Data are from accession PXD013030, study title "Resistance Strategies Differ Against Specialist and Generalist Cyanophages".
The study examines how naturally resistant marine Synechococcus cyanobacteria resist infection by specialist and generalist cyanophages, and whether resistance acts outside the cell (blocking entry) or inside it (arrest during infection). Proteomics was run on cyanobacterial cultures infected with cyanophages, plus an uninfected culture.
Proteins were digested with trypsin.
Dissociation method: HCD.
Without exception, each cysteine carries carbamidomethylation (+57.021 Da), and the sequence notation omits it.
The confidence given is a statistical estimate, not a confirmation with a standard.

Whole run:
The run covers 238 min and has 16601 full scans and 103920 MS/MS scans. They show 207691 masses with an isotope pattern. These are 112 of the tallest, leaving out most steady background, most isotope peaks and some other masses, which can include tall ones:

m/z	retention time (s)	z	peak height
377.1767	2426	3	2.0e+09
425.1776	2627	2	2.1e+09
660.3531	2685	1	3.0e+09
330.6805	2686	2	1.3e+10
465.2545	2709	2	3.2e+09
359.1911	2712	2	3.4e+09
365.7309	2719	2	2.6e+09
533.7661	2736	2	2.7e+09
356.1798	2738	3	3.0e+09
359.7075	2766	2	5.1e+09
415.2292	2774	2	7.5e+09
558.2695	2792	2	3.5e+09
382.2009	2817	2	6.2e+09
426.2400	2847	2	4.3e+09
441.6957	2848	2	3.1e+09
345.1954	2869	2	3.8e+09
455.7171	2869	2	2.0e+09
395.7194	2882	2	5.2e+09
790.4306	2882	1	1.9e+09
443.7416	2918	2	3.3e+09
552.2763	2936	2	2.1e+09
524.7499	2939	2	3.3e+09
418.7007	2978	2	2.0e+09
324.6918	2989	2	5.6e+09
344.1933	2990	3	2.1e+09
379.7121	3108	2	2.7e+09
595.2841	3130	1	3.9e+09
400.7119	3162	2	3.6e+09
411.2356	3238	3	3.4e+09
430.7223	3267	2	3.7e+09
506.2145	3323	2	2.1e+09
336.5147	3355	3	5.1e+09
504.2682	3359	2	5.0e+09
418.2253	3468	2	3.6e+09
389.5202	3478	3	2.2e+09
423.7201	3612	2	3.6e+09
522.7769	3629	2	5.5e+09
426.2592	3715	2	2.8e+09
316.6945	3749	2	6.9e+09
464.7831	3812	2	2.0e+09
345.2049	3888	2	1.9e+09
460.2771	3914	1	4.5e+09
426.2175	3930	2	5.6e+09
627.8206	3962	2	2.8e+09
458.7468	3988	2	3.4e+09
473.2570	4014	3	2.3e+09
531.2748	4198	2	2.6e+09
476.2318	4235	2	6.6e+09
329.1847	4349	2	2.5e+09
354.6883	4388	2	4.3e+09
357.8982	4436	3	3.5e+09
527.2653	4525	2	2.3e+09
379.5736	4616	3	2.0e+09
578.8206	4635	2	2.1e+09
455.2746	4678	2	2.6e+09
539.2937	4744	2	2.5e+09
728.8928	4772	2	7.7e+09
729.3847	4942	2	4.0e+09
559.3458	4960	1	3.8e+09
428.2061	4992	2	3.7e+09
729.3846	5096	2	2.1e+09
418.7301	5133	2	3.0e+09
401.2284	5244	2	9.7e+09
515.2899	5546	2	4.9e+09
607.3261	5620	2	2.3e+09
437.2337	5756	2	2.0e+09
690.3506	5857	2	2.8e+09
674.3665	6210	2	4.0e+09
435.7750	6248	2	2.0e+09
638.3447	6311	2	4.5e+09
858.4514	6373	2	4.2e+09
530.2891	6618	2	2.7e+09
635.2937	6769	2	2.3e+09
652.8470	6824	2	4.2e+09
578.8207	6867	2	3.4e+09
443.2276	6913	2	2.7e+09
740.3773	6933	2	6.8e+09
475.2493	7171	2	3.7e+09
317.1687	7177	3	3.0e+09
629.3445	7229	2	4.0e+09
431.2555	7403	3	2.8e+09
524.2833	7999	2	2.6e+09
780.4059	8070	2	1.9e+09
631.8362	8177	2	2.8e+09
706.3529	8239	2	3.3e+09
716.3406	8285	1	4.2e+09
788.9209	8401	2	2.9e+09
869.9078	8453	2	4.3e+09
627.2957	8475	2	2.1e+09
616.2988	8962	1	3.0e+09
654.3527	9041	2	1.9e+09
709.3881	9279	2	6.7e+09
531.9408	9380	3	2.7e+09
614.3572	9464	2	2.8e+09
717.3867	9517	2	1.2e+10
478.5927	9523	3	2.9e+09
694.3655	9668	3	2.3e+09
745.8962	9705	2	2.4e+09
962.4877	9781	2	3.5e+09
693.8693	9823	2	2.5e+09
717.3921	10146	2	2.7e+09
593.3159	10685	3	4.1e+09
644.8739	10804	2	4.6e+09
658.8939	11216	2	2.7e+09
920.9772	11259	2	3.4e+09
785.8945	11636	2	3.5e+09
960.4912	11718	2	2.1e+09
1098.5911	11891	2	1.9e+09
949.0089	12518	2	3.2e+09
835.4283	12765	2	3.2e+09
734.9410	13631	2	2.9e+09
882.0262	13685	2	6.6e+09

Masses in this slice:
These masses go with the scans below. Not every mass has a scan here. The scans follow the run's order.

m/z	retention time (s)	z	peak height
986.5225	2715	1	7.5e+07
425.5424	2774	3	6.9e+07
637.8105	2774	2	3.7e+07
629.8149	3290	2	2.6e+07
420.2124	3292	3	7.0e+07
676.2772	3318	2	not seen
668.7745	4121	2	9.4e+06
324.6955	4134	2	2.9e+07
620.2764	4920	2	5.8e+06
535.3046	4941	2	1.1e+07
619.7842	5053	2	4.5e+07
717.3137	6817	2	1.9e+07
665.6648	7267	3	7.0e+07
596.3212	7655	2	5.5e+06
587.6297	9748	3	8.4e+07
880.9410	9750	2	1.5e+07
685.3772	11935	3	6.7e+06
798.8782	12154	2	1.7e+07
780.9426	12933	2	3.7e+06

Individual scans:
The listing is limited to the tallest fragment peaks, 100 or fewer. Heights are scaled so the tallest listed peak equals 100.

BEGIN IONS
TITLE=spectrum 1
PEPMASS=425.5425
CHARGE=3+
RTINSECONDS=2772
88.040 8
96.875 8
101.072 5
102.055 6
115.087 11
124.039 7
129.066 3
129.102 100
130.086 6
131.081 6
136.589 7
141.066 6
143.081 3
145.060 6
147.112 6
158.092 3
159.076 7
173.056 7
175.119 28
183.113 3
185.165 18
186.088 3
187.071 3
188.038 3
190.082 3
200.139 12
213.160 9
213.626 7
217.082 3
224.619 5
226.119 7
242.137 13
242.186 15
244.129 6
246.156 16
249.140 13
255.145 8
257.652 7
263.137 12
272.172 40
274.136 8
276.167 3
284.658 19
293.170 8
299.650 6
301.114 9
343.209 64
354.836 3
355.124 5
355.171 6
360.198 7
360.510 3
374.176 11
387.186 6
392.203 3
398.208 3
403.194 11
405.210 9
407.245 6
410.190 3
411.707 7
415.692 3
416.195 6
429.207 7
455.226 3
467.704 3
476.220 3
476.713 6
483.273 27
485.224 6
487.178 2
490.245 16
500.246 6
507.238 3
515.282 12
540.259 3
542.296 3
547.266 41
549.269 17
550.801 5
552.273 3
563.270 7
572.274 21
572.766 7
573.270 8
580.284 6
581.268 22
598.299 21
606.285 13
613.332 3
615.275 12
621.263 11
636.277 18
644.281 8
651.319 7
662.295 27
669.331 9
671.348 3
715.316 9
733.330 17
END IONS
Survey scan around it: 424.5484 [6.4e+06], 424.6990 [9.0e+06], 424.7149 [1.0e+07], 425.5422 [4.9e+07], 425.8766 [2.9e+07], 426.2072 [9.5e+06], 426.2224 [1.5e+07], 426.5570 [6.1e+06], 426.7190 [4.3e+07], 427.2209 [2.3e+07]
Call: IKN[Deamidated]GQADGM[Oxidation]APR (prob. 95%)
Peak labels: 175.119 (y1 +R), 272.172 (y2 +P), 136.589 (y2 2+), 343.209 (y3 +A), 490.245 (y4 +M[Oxidation]), 547.266 (y5 +G), 274.136 (y5 2+), 662.295 (y6 +D), 733.330 (y7 +A), 581.268 (y11 2+), 242.186 (b2 +IK), 542.296 (b5 +N[Deamidated]GQ), 613.332 (b6 +A), 158.092 (y1-NH3), 255.145 (y2-NH3), 242.137 (y5-CH4SO 2+), 644.281 (y6-H2O), 669.331 (y7-CH4SO), 715.316 (y7-H2O), 549.269 (y11-CH4SO 2+), 263.137 (b5-NH3 2+), 301.114 (N[Deamidated]GQ internal), 429.207 (KN[Deamidated]GQ internal), 88.040 (Imm-D), 101.072 (Imm-Q)

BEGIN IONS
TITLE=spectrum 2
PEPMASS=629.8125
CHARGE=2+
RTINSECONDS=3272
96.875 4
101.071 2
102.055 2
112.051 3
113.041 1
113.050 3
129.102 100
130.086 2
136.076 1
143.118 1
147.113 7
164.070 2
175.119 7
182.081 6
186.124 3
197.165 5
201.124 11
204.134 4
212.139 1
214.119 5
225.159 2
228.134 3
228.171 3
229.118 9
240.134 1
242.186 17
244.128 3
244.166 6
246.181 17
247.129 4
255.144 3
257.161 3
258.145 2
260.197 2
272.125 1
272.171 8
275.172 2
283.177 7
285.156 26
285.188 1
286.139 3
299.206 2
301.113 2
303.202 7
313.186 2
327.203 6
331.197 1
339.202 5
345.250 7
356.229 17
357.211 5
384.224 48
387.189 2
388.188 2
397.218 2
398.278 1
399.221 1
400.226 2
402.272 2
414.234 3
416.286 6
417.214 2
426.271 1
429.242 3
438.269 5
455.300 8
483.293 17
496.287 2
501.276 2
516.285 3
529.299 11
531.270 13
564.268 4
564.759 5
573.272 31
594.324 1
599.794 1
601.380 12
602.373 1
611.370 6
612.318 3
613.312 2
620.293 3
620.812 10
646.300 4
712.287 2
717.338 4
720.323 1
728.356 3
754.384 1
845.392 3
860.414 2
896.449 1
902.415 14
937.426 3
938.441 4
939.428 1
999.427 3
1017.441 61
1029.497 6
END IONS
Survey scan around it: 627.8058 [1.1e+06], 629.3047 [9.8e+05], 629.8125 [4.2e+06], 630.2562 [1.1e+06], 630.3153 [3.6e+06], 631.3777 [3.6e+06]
Compared with scan 1, this peptide measures about 16.00 Da lighter. The peaks in common include that scan's b2, y1 and y2. Moved by the same mass, divided by the ion's charge: scan 1's y5 to 531.270, y6 to 646.300, y7 to 717.338, y11 2+ to 573.272.
Call: IKN[Deamidated]GQADGMAPR (prob. 99%)
Peak labels: 175.119 (y1 +R), 272.171 (y2 +P), 531.270 (y5 +GMA), 646.300 (y6 +D), 717.338 (y7 +A), 845.392 (y8 +Q), 902.415 (y9 +G), 1017.441 (y10 +N[Deamidated]), 573.272 (y11 2+ +K), 242.186 (b2 +IK), 357.211 (b3 +N[Deamidated]), 414.234 (b4 +G), 728.356 (b7 +QAD), 255.144 (y2-NH3), 999.427 (y10-H2O), 564.268 (y11-H2O 2+), 564.759 (y11-NH3 2+), 225.159 (b2-NH3), 339.202 (b3-H2O), 620.812 (prec-H2O 2+), 301.113 (N[Deamidated]GQ internal), 101.071 (Imm-Q)

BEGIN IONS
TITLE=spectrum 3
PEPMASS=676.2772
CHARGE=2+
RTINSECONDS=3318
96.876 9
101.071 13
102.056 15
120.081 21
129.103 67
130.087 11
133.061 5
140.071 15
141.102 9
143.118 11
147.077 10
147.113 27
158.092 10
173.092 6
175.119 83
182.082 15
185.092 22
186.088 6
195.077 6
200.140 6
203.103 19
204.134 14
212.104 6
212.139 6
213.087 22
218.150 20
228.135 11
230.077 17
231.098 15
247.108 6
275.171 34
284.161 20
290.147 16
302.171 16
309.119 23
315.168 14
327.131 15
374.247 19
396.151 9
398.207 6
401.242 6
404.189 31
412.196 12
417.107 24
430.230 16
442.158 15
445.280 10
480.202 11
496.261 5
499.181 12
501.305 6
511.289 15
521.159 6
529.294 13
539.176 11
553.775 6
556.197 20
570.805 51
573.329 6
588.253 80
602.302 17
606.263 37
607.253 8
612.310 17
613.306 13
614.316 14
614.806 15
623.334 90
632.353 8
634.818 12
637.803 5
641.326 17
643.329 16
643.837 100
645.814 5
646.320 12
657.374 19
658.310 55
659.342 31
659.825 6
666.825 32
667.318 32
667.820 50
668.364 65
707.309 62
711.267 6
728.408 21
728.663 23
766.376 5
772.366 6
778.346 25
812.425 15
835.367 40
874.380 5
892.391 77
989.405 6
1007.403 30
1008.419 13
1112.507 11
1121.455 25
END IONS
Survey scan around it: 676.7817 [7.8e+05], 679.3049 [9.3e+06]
Call: ETNDGGATW[Oxidation]NDR (prob. 90%)
Peak labels: 175.119 (y1 +R), 290.147 (y2 +D), 404.189 (y3 +N), 606.263 (y4 +W[Oxidation]), 707.309 (y5 +T), 778.346 (y6 +A), 835.367 (y7 +G), 892.391 (y8 +G), 1121.455 (y10 +ND), 231.098 (b2 +ET), 158.092 (y1-NH3), 588.253 (y4-H2O), 874.380 (y8-H2O), 989.405 (y9-H2O), 213.087 (b2-H2O), 327.131 (b3-H2O), 442.158 (b4-H2O), 499.181 (b5-H2O), 556.197 (b6-H2O), 102.056 (a1), 203.103 (a2), 186.088 (GGA internal), 230.077 (DGG internal)

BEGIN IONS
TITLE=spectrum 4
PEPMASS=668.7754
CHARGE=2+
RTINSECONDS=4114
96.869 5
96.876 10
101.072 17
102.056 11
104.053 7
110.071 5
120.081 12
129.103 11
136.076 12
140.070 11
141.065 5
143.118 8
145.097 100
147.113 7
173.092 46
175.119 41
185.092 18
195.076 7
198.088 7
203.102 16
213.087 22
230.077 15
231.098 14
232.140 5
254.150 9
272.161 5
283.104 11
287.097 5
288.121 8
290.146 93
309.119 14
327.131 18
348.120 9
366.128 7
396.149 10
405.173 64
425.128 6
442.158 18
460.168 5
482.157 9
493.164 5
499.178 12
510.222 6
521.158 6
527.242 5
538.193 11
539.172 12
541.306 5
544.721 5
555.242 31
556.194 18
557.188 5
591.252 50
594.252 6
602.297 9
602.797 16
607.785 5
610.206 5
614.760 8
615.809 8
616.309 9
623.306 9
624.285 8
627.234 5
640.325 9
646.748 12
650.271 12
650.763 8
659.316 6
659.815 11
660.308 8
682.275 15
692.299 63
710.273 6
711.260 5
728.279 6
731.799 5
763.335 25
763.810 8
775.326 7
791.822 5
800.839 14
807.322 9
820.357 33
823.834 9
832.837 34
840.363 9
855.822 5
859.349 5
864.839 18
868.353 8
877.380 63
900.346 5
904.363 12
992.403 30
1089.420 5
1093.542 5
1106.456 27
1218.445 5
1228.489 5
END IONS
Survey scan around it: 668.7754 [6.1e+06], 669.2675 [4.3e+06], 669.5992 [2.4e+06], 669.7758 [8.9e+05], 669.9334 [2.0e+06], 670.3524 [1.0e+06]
Against scan 3, this peptide measures about 15.00 Da lighter. Recurring here: scan 3's b2, y1 and y2. Moved by the same mass: scan 3's y4 to 591.252, y5 to 692.299, y6 to 763.335, y7 to 820.357, y8 to 877.380.
Call: ETNDGGATWN[Deamidated]DR (prob. 99%)
Peak labels: 175.119 (y1 +R), 290.146 (y2 +D), 405.173 (y3 +N[Deamidated]), 591.252 (y4 +W), 692.299 (y5 +T), 763.335 (y6 +A), 820.357 (y7 +G), 877.380 (y8 +G), 992.403 (y9 +D), 1106.456 (y10 +N), 231.098 (b2 +ET), 460.168 (b4 +ND), 1089.420 (y10-NH3), 544.721 (y10-H2O 2+), 213.087 (b2-H2O), 327.131 (b3-H2O), 442.158 (b4-H2O), 499.178 (b5-H2O), 557.188 (b6-NH3), 627.234 (b7-H2O), 728.279 (b8-H2O), 102.056 (a1), 203.102 (a2), 145.097 (AT-CO internal), 173.092 (AT internal), 230.077 (ND internal), 287.097 (NDG internal)

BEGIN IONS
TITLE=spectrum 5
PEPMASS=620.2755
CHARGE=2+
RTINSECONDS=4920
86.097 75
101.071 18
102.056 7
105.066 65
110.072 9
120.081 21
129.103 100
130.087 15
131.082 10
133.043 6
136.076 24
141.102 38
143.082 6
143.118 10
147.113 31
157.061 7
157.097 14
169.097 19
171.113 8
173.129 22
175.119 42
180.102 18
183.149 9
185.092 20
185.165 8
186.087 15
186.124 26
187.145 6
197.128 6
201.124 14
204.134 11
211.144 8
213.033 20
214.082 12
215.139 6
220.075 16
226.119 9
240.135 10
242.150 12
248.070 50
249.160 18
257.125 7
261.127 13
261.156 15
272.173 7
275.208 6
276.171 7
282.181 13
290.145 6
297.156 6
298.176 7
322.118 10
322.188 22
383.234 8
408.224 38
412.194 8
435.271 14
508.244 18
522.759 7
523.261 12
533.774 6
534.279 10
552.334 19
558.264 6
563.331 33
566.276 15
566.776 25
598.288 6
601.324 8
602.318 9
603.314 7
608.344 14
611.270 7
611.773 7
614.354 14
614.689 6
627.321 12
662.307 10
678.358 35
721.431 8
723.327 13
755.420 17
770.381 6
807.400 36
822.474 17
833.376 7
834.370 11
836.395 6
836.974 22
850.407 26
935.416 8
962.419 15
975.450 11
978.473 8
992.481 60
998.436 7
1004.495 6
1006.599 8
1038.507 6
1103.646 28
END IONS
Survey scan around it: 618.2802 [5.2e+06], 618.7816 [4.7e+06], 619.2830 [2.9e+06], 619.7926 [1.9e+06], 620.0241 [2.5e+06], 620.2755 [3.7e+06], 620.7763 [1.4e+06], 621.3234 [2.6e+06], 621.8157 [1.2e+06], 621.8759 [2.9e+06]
Call: SCGQEN[Deamidated]QIFR (prob. 98%)
Peak labels: 175.119 (y1 +R), 322.188 (y2 +F), 435.271 (y3 +I), 563.331 (y4 +Q), 678.358 (y5 +N[Deamidated]), 807.400 (y6 +E), 992.481 (y8 +GQ), 248.070 (b2 +SC), 975.450 (y8-NH3), 220.075 (a2), 611.270 (prec-H2O 2+), 86.097 (Imm-L/I), 101.071 (Imm-Q), 102.056 (Imm-E), 120.081 (Imm-F), 133.043 (Imm-C(cam)), 611.773 (prec-H2O 2+ isotope)

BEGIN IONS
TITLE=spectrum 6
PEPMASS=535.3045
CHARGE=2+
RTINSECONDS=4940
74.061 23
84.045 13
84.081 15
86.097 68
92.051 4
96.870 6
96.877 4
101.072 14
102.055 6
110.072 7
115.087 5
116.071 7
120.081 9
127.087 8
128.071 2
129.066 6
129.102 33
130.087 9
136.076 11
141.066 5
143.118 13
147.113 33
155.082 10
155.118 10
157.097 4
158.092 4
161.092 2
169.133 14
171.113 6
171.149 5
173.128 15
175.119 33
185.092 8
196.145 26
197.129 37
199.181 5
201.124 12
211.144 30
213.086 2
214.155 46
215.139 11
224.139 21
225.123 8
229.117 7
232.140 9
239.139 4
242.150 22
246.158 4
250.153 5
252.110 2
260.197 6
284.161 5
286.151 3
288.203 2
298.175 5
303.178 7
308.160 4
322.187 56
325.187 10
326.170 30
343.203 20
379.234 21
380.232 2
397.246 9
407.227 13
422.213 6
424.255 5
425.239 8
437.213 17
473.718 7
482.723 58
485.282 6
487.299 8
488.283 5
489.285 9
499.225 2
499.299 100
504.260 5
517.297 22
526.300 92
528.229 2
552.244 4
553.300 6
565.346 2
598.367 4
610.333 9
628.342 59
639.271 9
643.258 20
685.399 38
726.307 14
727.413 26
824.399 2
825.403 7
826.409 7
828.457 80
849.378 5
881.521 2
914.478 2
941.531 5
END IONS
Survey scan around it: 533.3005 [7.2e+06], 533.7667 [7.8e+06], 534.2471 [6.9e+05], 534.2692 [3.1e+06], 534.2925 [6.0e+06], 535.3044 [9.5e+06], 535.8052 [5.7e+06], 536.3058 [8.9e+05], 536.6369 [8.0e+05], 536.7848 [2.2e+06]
Call: QLTVEPVQR (prob. 99%)
Peak labels: 175.119 (y1 +R), 303.178 (y2 +Q), 499.299 (y4 +PV), 250.153 (y4 2+), 628.342 (y5 +E), 727.413 (y6 +V), 828.457 (y7 +T), 242.150 (b2 +QL), 158.092 (y1-NH3), 286.151 (y2-NH3), 610.333 (y5-H2O), 224.139 (b2-H2O), 225.123 (b2-NH3), 325.187 (b3-H2O), 326.170 (b3-NH3), 424.255 (b4-H2O), 425.239 (b4-NH3), 553.300 (b5-H2O), 101.072 (a1), 214.155 (a2), 526.300 (prec-H2O 2+), 169.133 (PV-CO internal), 173.128 (TV-CO internal), 197.129 (PV internal), 201.124 (TV internal), 215.139 (LT internal), 229.117 (VE internal), 74.061 (Imm-T), 84.045 (Imm-E-H2O), 86.097 (Imm-L/I), 102.055 (Imm-E)

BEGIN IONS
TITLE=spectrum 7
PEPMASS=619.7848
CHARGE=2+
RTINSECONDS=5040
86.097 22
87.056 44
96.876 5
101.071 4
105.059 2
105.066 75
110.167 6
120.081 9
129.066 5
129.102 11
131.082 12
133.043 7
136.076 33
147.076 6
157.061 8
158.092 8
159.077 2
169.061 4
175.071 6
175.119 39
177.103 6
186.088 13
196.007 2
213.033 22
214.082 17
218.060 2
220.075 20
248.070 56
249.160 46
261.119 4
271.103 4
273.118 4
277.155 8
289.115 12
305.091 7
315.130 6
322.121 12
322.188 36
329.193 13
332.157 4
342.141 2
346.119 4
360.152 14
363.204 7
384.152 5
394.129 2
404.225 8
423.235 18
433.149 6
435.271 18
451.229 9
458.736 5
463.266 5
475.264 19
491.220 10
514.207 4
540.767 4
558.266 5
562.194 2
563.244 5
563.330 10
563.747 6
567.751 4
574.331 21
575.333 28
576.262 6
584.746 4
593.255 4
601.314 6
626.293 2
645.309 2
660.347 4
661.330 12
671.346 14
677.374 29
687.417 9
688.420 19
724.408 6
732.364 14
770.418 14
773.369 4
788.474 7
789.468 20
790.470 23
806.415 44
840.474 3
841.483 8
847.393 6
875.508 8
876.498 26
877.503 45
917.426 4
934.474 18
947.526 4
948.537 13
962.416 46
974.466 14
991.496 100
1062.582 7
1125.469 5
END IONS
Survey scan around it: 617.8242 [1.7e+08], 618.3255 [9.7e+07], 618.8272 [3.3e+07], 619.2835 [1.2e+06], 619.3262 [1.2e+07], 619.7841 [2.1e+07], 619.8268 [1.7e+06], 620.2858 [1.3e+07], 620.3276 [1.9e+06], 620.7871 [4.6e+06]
Relative to scan 5, this peptide measures about 0.98 Da lighter. Recurring here: that scan's b2, y1, y2, y3 and y4. Moved by the same mass: that scan's y5 to 677.374, y6 to 806.415, y8 to 991.496.
Call: SCGQENQIFR (prob. 99%)
Peak labels: 175.119 (y1 +R), 322.188 (y2 +F), 435.271 (y3 +I), 563.330 (y4 +Q), 677.374 (y5 +N), 806.415 (y6 +E), 934.474 (y7 +Q), 991.496 (y8 +G), 576.262 (y9 2+ +C), 248.070 (b2 +SC), 305.091 (b3 +G), 433.149 (b4 +Q), 562.194 (b5 +E), 158.092 (y1-NH3), 660.347 (y5-NH3), 458.736 (y7-H2O 2+), 974.466 (y8-NH3), 567.751 (y9-NH3 2+), 220.075 (a2), 315.130 (GQE internal), 346.119 (CGQ internal), 86.097 (Imm-L/I), 87.056 (Imm-N), 101.071 (Imm-Q), 120.081 (Imm-F), 133.043 (Imm-C(cam))

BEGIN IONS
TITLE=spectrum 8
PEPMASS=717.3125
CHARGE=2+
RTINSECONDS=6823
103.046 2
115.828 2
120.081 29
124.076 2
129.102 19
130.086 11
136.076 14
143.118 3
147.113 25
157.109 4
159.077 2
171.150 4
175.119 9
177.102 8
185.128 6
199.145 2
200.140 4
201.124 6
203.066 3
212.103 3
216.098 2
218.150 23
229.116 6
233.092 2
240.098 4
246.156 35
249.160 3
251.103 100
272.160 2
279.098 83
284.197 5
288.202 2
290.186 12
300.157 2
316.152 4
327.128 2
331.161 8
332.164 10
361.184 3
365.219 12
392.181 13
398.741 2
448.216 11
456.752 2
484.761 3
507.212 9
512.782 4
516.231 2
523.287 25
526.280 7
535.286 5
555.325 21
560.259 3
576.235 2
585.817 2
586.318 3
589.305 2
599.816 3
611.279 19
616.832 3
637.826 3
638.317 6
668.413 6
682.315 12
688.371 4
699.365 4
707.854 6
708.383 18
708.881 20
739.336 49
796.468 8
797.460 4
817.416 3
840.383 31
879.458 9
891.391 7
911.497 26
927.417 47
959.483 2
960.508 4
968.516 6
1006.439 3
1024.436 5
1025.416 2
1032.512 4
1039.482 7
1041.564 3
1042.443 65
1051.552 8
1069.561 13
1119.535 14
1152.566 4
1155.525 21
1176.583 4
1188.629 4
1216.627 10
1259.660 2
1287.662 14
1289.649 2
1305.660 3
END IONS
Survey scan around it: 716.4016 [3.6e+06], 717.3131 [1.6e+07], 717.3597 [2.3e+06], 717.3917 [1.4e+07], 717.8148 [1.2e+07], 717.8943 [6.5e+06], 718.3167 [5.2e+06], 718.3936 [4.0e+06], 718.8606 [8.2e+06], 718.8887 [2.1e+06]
Call: DYLDSTGAYSDAR (prob. 99%)
Peak labels: 175.119 (y1 +R), 246.156 (y2 +A), 361.184 (y3 +D), 448.216 (y4 +S), 611.279 (y5 +Y), 682.315 (y6 +A), 739.336 (y7 +G), 840.383 (y8 +T), 927.417 (y9 +S), 1042.443 (y10 +D), 1155.525 (y11 +L), 279.098 (b2 +DY), 392.181 (b3 +L), 507.212 (b4 +D), 157.109 (y1-H2O), 1024.436 (y10-H2O), 1025.416 (y10-NH3), 576.235 (b5-H2O), 251.103 (a2), 159.077 (TG internal), 201.124 (LD-CO internal), 203.066 (DS internal), 229.116 (LD internal), 316.152 (LDS internal), 136.076 (Imm-Y)

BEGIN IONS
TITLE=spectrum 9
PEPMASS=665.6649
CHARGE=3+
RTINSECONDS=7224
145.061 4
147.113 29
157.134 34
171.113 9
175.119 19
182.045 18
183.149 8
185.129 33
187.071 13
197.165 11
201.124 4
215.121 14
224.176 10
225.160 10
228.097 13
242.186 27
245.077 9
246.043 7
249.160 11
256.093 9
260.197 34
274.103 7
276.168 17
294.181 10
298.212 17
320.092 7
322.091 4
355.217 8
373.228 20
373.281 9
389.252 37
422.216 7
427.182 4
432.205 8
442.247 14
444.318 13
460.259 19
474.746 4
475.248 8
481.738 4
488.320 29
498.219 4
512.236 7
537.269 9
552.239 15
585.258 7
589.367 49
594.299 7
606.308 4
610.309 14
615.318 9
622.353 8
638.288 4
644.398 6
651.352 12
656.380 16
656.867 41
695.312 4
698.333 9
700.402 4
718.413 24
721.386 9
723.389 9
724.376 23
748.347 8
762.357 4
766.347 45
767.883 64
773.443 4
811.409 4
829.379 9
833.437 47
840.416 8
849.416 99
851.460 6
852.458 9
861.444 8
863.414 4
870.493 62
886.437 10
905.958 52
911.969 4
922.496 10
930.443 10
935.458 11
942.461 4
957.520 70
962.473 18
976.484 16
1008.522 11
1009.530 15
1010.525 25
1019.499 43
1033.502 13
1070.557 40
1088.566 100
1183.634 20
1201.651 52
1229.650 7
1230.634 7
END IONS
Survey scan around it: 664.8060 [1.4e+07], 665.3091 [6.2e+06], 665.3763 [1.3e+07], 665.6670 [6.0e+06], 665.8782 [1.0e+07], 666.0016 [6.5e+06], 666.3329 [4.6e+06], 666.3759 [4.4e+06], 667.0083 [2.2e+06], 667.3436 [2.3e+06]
Call: GDTAGVHGAPLGEDETVLTR (prob. 99%)
Peak labels: 175.119 (y1 +R), 276.168 (y2 +T), 389.252 (y3 +L), 488.320 (y4 +V), 589.367 (y5 +T), 718.413 (y6 +E), 833.437 (y7 +D), 962.473 (y8 +E), 481.738 (y8 2+), 1019.499 (y9 +G), 1229.650 (y11 +PL), 615.318 (y11 2+), 861.444 (y17 2+), 911.969 (y18 2+ +T), 274.103 (b3 +GDT), 638.288 (b7), 695.312 (b8 +G), 766.347 (b9 +A), 863.414 (b10 +P), 432.205 (b10 2+), 976.484 (b11 +L), 1033.502 (b12 +G), 700.402 (y6-H2O), 606.308 (y11-H2O 2+), 256.093 (b3-H2O), 748.347 (b9-H2O), 145.061 (a2), 512.236 (PLGED internal)
Another precursor seems to contribute: KLMSPEAEAILK, 2+, precursor 665.37. Ions: 147.113 (y1), 242.186 (b2), 260.197 (y2), 373.228 (b3), 373.281 (y3), 444.318 (y4), 460.259 (b4), 644.398 (y6), 773.443 (y7), 870.493 (y8), 886.437 (b8), 957.520 (y9), 1070.557 (b10), 1088.566 (y10), 1183.634 (b11), 1201.651 (y11)

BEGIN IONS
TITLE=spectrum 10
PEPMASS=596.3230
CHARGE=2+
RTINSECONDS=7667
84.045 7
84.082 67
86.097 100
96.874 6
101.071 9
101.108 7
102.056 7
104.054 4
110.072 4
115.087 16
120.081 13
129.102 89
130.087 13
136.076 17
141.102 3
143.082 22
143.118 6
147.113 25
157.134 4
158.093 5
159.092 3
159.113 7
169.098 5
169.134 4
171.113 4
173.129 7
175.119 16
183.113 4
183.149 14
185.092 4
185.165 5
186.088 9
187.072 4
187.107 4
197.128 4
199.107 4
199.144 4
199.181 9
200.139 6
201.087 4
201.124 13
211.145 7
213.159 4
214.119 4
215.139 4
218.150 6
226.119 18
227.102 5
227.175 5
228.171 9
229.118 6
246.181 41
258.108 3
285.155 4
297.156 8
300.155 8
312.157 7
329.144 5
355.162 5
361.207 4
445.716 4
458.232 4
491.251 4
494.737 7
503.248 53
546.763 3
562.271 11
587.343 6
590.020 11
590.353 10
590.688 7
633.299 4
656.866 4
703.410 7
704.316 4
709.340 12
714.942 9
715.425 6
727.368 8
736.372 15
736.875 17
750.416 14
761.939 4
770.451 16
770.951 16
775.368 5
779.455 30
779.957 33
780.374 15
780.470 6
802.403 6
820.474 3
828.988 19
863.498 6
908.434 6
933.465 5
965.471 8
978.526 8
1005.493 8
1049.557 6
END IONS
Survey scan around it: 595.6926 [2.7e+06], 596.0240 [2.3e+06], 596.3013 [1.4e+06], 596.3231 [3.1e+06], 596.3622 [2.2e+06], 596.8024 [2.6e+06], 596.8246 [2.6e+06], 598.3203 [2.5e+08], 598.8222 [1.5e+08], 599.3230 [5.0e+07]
Call: AAADLYQQLAK (prob. 99%)
Peak labels: 147.113 (y1 +K), 218.150 (y2 +A), 750.416 (y6), 863.498 (y7 +L), 978.526 (y8 +D), 1049.557 (y9 +A), 143.082 (b2 +AA), 214.119 (b3 +A), 329.144 (b4 +D), 129.102 (y1-H2O), 130.087 (y1-NH3), 200.139 (y2-H2O), 201.124 (y2-NH3), 115.087 (a2), 258.108 (AAD internal), 300.155 (ADL internal), 84.045 (Imm-Q-NH3), 84.082 (Imm-K-NH3), 86.097 (Imm-L/I), 101.071 (Imm-Q), 101.108 (Imm-K), 136.076 (Imm-Y)

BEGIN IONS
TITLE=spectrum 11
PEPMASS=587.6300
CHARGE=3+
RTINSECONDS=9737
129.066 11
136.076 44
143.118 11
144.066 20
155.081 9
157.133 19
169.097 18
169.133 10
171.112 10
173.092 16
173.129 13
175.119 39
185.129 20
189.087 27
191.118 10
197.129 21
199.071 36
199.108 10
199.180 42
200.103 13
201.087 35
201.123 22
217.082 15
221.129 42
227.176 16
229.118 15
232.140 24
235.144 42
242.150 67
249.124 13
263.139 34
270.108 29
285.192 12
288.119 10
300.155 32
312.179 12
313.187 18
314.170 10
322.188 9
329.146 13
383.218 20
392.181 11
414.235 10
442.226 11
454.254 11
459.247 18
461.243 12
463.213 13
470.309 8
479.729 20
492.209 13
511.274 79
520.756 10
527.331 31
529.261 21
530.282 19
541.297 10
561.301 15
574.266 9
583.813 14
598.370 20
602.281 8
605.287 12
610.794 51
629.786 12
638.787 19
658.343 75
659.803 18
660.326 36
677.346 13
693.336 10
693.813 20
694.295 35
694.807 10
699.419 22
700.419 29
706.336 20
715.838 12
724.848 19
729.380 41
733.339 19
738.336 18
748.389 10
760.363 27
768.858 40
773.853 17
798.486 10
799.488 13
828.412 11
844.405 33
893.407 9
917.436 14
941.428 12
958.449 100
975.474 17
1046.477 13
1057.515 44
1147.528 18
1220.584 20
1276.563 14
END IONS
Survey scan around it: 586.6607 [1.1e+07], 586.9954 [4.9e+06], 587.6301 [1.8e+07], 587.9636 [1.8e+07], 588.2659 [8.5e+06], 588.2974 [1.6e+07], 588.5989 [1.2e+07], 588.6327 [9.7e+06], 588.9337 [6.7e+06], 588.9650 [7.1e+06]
Call: AGLAEVYVNDAFGAAHR (prob. 99%)
Peak labels: 175.119 (y1 +R), 312.179 (y2 +H), 383.218 (y3 +A), 454.254 (y4 +A), 511.274 (y5 +G), 658.343 (y6 +F), 729.380 (y7 +A), 844.405 (y8 +D), 958.449 (y9 +N), 479.729 (y9 2+), 1057.515 (y10 +V), 529.261 (y10 2+), 1220.584 (y11 +Y), 610.794 (y11 2+), 660.326 (y12 2+ +V), 724.848 (y13 2+ +E), 760.363 (y14 2+ +A), 129.066 (b2 +AG), 242.150 (b3 +L), 313.187 (b4 +A), 442.226 (b5 +E), 541.297 (b6 +V), 941.428 (y9-NH3), 520.756 (y10-NH3 2+), 602.281 (y11-NH3 2+), 715.838 (y13-H2O 2+), 285.192 (a4), 414.235 (a5), 200.103 (GAA internal), 300.155 (AEV internal), 314.170 (LAE internal), 329.146 (VND internal), 392.181 (EVY internal), 492.209 (YVND internal), 136.076 (Imm-Y)

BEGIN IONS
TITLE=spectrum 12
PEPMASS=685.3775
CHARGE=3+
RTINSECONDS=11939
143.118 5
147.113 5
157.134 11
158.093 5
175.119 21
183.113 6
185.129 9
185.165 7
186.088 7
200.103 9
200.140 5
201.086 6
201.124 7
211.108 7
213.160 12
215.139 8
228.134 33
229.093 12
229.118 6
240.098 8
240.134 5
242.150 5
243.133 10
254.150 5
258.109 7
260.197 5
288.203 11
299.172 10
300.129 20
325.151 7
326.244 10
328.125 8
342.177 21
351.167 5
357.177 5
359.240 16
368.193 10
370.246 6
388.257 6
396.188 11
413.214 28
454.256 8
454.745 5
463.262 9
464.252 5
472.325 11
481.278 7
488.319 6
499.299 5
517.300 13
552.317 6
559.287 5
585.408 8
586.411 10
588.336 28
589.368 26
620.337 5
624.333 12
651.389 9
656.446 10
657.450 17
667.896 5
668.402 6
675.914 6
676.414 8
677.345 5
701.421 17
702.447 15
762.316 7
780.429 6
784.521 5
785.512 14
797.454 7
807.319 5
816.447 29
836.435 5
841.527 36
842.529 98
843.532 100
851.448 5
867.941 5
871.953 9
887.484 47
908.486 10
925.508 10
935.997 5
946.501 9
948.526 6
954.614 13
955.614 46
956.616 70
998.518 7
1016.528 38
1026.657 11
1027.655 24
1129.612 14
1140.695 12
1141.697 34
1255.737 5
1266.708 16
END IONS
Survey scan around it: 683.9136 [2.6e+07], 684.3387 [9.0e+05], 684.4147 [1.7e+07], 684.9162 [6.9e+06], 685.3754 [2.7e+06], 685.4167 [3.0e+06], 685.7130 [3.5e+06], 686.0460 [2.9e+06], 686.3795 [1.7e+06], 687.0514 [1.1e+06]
Call: QKLAQVEQLEADLAEQLK (prob. 99%)
Peak labels: 147.113 (y1 +K), 260.197 (y2 +L), 388.257 (y3 +Q), 517.300 (y4 +E), 588.336 (y5 +A), 701.421 (y6 +L), 816.447 (y7 +D), 887.484 (y8 +A), 1016.528 (y9 +E), 1129.612 (y10 +L), 370.246 (b3 +QKL), 797.454 (b7), 925.508 (b8 +Q), 463.262 (b8 2+), 998.518 (y9-H2O), 620.337 (y11-H2O 2+), 240.134 (b2-NH3), 552.317 (b5-NH3), 651.389 (b6-NH3), 780.429 (b7-NH3), 908.486 (b8-NH3), 454.256 (b8-H2O 2+), 454.745 (b8-NH3 2+), 299.172 (AQV internal), 357.177 (QVE internal)
Another precursor seems to contribute: INNALGQALLALR, 2+, precursor 683.91. Ions: 175.119 (y1), 228.134 (b2), 288.203 (y2), 342.177 (b3), 359.240 (y3), 413.214 (b4), 472.325 (y4), 585.408 (y5), 656.446 (y6), 841.527 (y8), 954.614 (y9)

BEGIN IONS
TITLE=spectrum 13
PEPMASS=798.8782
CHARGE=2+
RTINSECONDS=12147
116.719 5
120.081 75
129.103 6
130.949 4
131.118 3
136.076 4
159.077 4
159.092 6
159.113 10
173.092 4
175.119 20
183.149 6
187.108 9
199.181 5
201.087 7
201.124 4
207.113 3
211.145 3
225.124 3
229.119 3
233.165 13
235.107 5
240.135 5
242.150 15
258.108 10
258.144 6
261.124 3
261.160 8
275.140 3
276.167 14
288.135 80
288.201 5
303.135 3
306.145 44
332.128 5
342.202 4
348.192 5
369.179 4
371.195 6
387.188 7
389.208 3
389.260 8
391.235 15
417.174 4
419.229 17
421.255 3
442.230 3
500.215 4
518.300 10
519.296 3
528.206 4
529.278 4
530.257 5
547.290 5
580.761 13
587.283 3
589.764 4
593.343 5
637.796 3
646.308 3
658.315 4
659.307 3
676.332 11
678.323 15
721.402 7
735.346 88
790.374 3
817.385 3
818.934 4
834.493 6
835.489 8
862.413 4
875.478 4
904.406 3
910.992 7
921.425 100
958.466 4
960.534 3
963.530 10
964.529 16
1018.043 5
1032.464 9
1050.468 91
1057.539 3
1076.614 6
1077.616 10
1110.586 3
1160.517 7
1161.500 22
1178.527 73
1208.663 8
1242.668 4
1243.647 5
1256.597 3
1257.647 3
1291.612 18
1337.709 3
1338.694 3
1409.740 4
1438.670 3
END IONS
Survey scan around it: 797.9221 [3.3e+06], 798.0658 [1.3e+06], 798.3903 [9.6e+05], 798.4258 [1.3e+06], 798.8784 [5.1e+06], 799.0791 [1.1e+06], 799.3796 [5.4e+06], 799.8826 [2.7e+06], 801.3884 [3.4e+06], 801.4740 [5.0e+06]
Call: ASFLQEWGCELTR (prob. 99%)
Peak labels: 175.119 (y1 +R), 276.167 (y2 +T), 678.323 (y5 +CEL), 735.346 (y6 +G), 921.425 (y7 +W), 1050.468 (y8 +E), 1178.527 (y9 +Q), 589.764 (y9 2+), 1291.612 (y10 +L), 646.308 (y10 2+), 1438.670 (y11 +F), 159.077 (b2 +AS), 306.145 (b3 +F), 419.229 (b4 +L), 547.290 (b5 +Q), 676.332 (b6 +E), 862.413 (b7 +W), 904.406 (y7-NH3), 1032.464 (y8-H2O), 1160.517 (y9-H2O), 1161.500 (y9-NH3), 580.761 (y9-H2O 2+), 637.796 (y10-NH3 2+), 288.135 (b3-H2O), 529.278 (b5-H2O), 530.257 (b5-NH3), 658.315 (b6-H2O), 659.307 (b6-NH3), 391.235 (a4), 519.296 (a5), 207.113 (SF-CO internal), 233.165 (FL-CO internal), 235.107 (SF internal), 242.150 (LQ internal), 258.108 (QE internal), 261.160 (FL internal), 348.192 (SFL internal), 371.195 (LQE internal), 120.081 (Imm-F), 159.092 (Imm-W)

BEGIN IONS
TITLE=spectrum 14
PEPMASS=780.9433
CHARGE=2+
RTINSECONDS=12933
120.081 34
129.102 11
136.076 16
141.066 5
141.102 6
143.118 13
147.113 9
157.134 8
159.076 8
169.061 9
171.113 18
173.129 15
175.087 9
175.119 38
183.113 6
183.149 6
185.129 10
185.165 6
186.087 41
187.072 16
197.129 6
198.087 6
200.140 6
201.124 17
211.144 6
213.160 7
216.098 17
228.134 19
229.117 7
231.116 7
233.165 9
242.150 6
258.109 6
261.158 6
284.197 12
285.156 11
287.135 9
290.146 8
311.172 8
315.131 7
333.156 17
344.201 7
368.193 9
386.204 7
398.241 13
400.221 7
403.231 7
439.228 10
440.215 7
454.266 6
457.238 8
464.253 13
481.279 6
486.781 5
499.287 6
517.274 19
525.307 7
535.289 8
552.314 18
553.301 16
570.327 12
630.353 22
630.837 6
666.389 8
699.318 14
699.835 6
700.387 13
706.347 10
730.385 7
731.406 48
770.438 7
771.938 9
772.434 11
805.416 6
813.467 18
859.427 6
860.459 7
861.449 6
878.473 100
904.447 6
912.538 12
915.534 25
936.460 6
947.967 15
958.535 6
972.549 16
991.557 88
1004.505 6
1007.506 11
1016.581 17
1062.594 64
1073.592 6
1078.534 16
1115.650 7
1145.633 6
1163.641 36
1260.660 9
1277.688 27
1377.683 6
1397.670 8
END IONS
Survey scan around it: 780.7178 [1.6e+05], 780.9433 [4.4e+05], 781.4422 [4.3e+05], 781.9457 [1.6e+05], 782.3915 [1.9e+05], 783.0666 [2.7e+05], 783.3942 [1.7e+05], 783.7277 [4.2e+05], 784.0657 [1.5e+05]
Call: LGLNTALFTLNLDR (prob. 99%)
Peak labels: 175.119 (y1 +R), 290.146 (y2 +D), 403.231 (y3 +L), 517.274 (y4 +N), 630.353 (y5 +L), 731.406 (y6 +T), 878.473 (y7 +F), 991.557 (y8 +L), 1062.594 (y9 +A), 1163.641 (y10 +T), 1277.688 (y11 +N), 171.113 (b2 +LG), 284.197 (b3 +L), 398.241 (b4 +N), 499.287 (b5 +T), 570.327 (b6 +A), 386.204 (y3-NH3), 860.459 (y7-H2O), 861.449 (y7-NH3), 1145.633 (y10-H2O), 1260.660 (y11-NH3), 630.837 (y11-NH3 2+), 481.279 (b5-H2O), 552.314 (b6-H2O), 553.301 (b6-NH3), 666.389 (b7-NH3), 143.118 (a2), 771.938 (prec-H2O 2+), 772.434 (prec-NH3 2+), 157.134 (AL-CO internal), 185.129 (AL internal), 198.087 (NT-H2O internal), 200.140 (LN-CO internal), 201.124 (LD-CO internal), 216.098 (NT internal), 228.134 (LN internal), 229.117 (LD internal), 233.165 (LF-CO internal), 261.158 (LF internal), 285.156 (GLN internal), 287.135 (NTA internal), 400.221 (LNTA internal), 120.081 (Imm-F)

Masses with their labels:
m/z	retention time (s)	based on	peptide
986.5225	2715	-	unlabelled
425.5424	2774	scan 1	IKN[Deamidated]GQADGM[Oxidation]APR
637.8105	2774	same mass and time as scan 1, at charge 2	IKN[Deamidated]GQADGM[Oxidation]APR
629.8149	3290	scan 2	IKN[Deamidated]GQADGMAPR
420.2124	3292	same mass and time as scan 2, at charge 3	IKN[Deamidated]GQADGMAPR
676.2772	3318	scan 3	ETNDGGATW[Oxidation]NDR
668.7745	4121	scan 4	ETNDGGATWN[Deamidated]DR
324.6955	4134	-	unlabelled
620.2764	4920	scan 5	SCGQEN[Deamidated]QIFR
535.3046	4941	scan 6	QLTVEPVQR
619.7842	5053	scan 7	SCGQENQIFR
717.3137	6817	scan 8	DYLDSTGAYSDAR
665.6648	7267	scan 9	GDTAGVHGAPLGEDETVLTR
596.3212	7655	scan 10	AAADLYQQLAK
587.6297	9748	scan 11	AGLAEVYVNDAFGAAHR
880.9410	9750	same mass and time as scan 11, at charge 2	AGLAEVYVNDAFGAAHR
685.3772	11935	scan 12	QKLAQVEQLEADLAEQLK
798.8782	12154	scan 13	ASFLQEWGCELTR
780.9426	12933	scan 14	LGLNTALFTLNLDR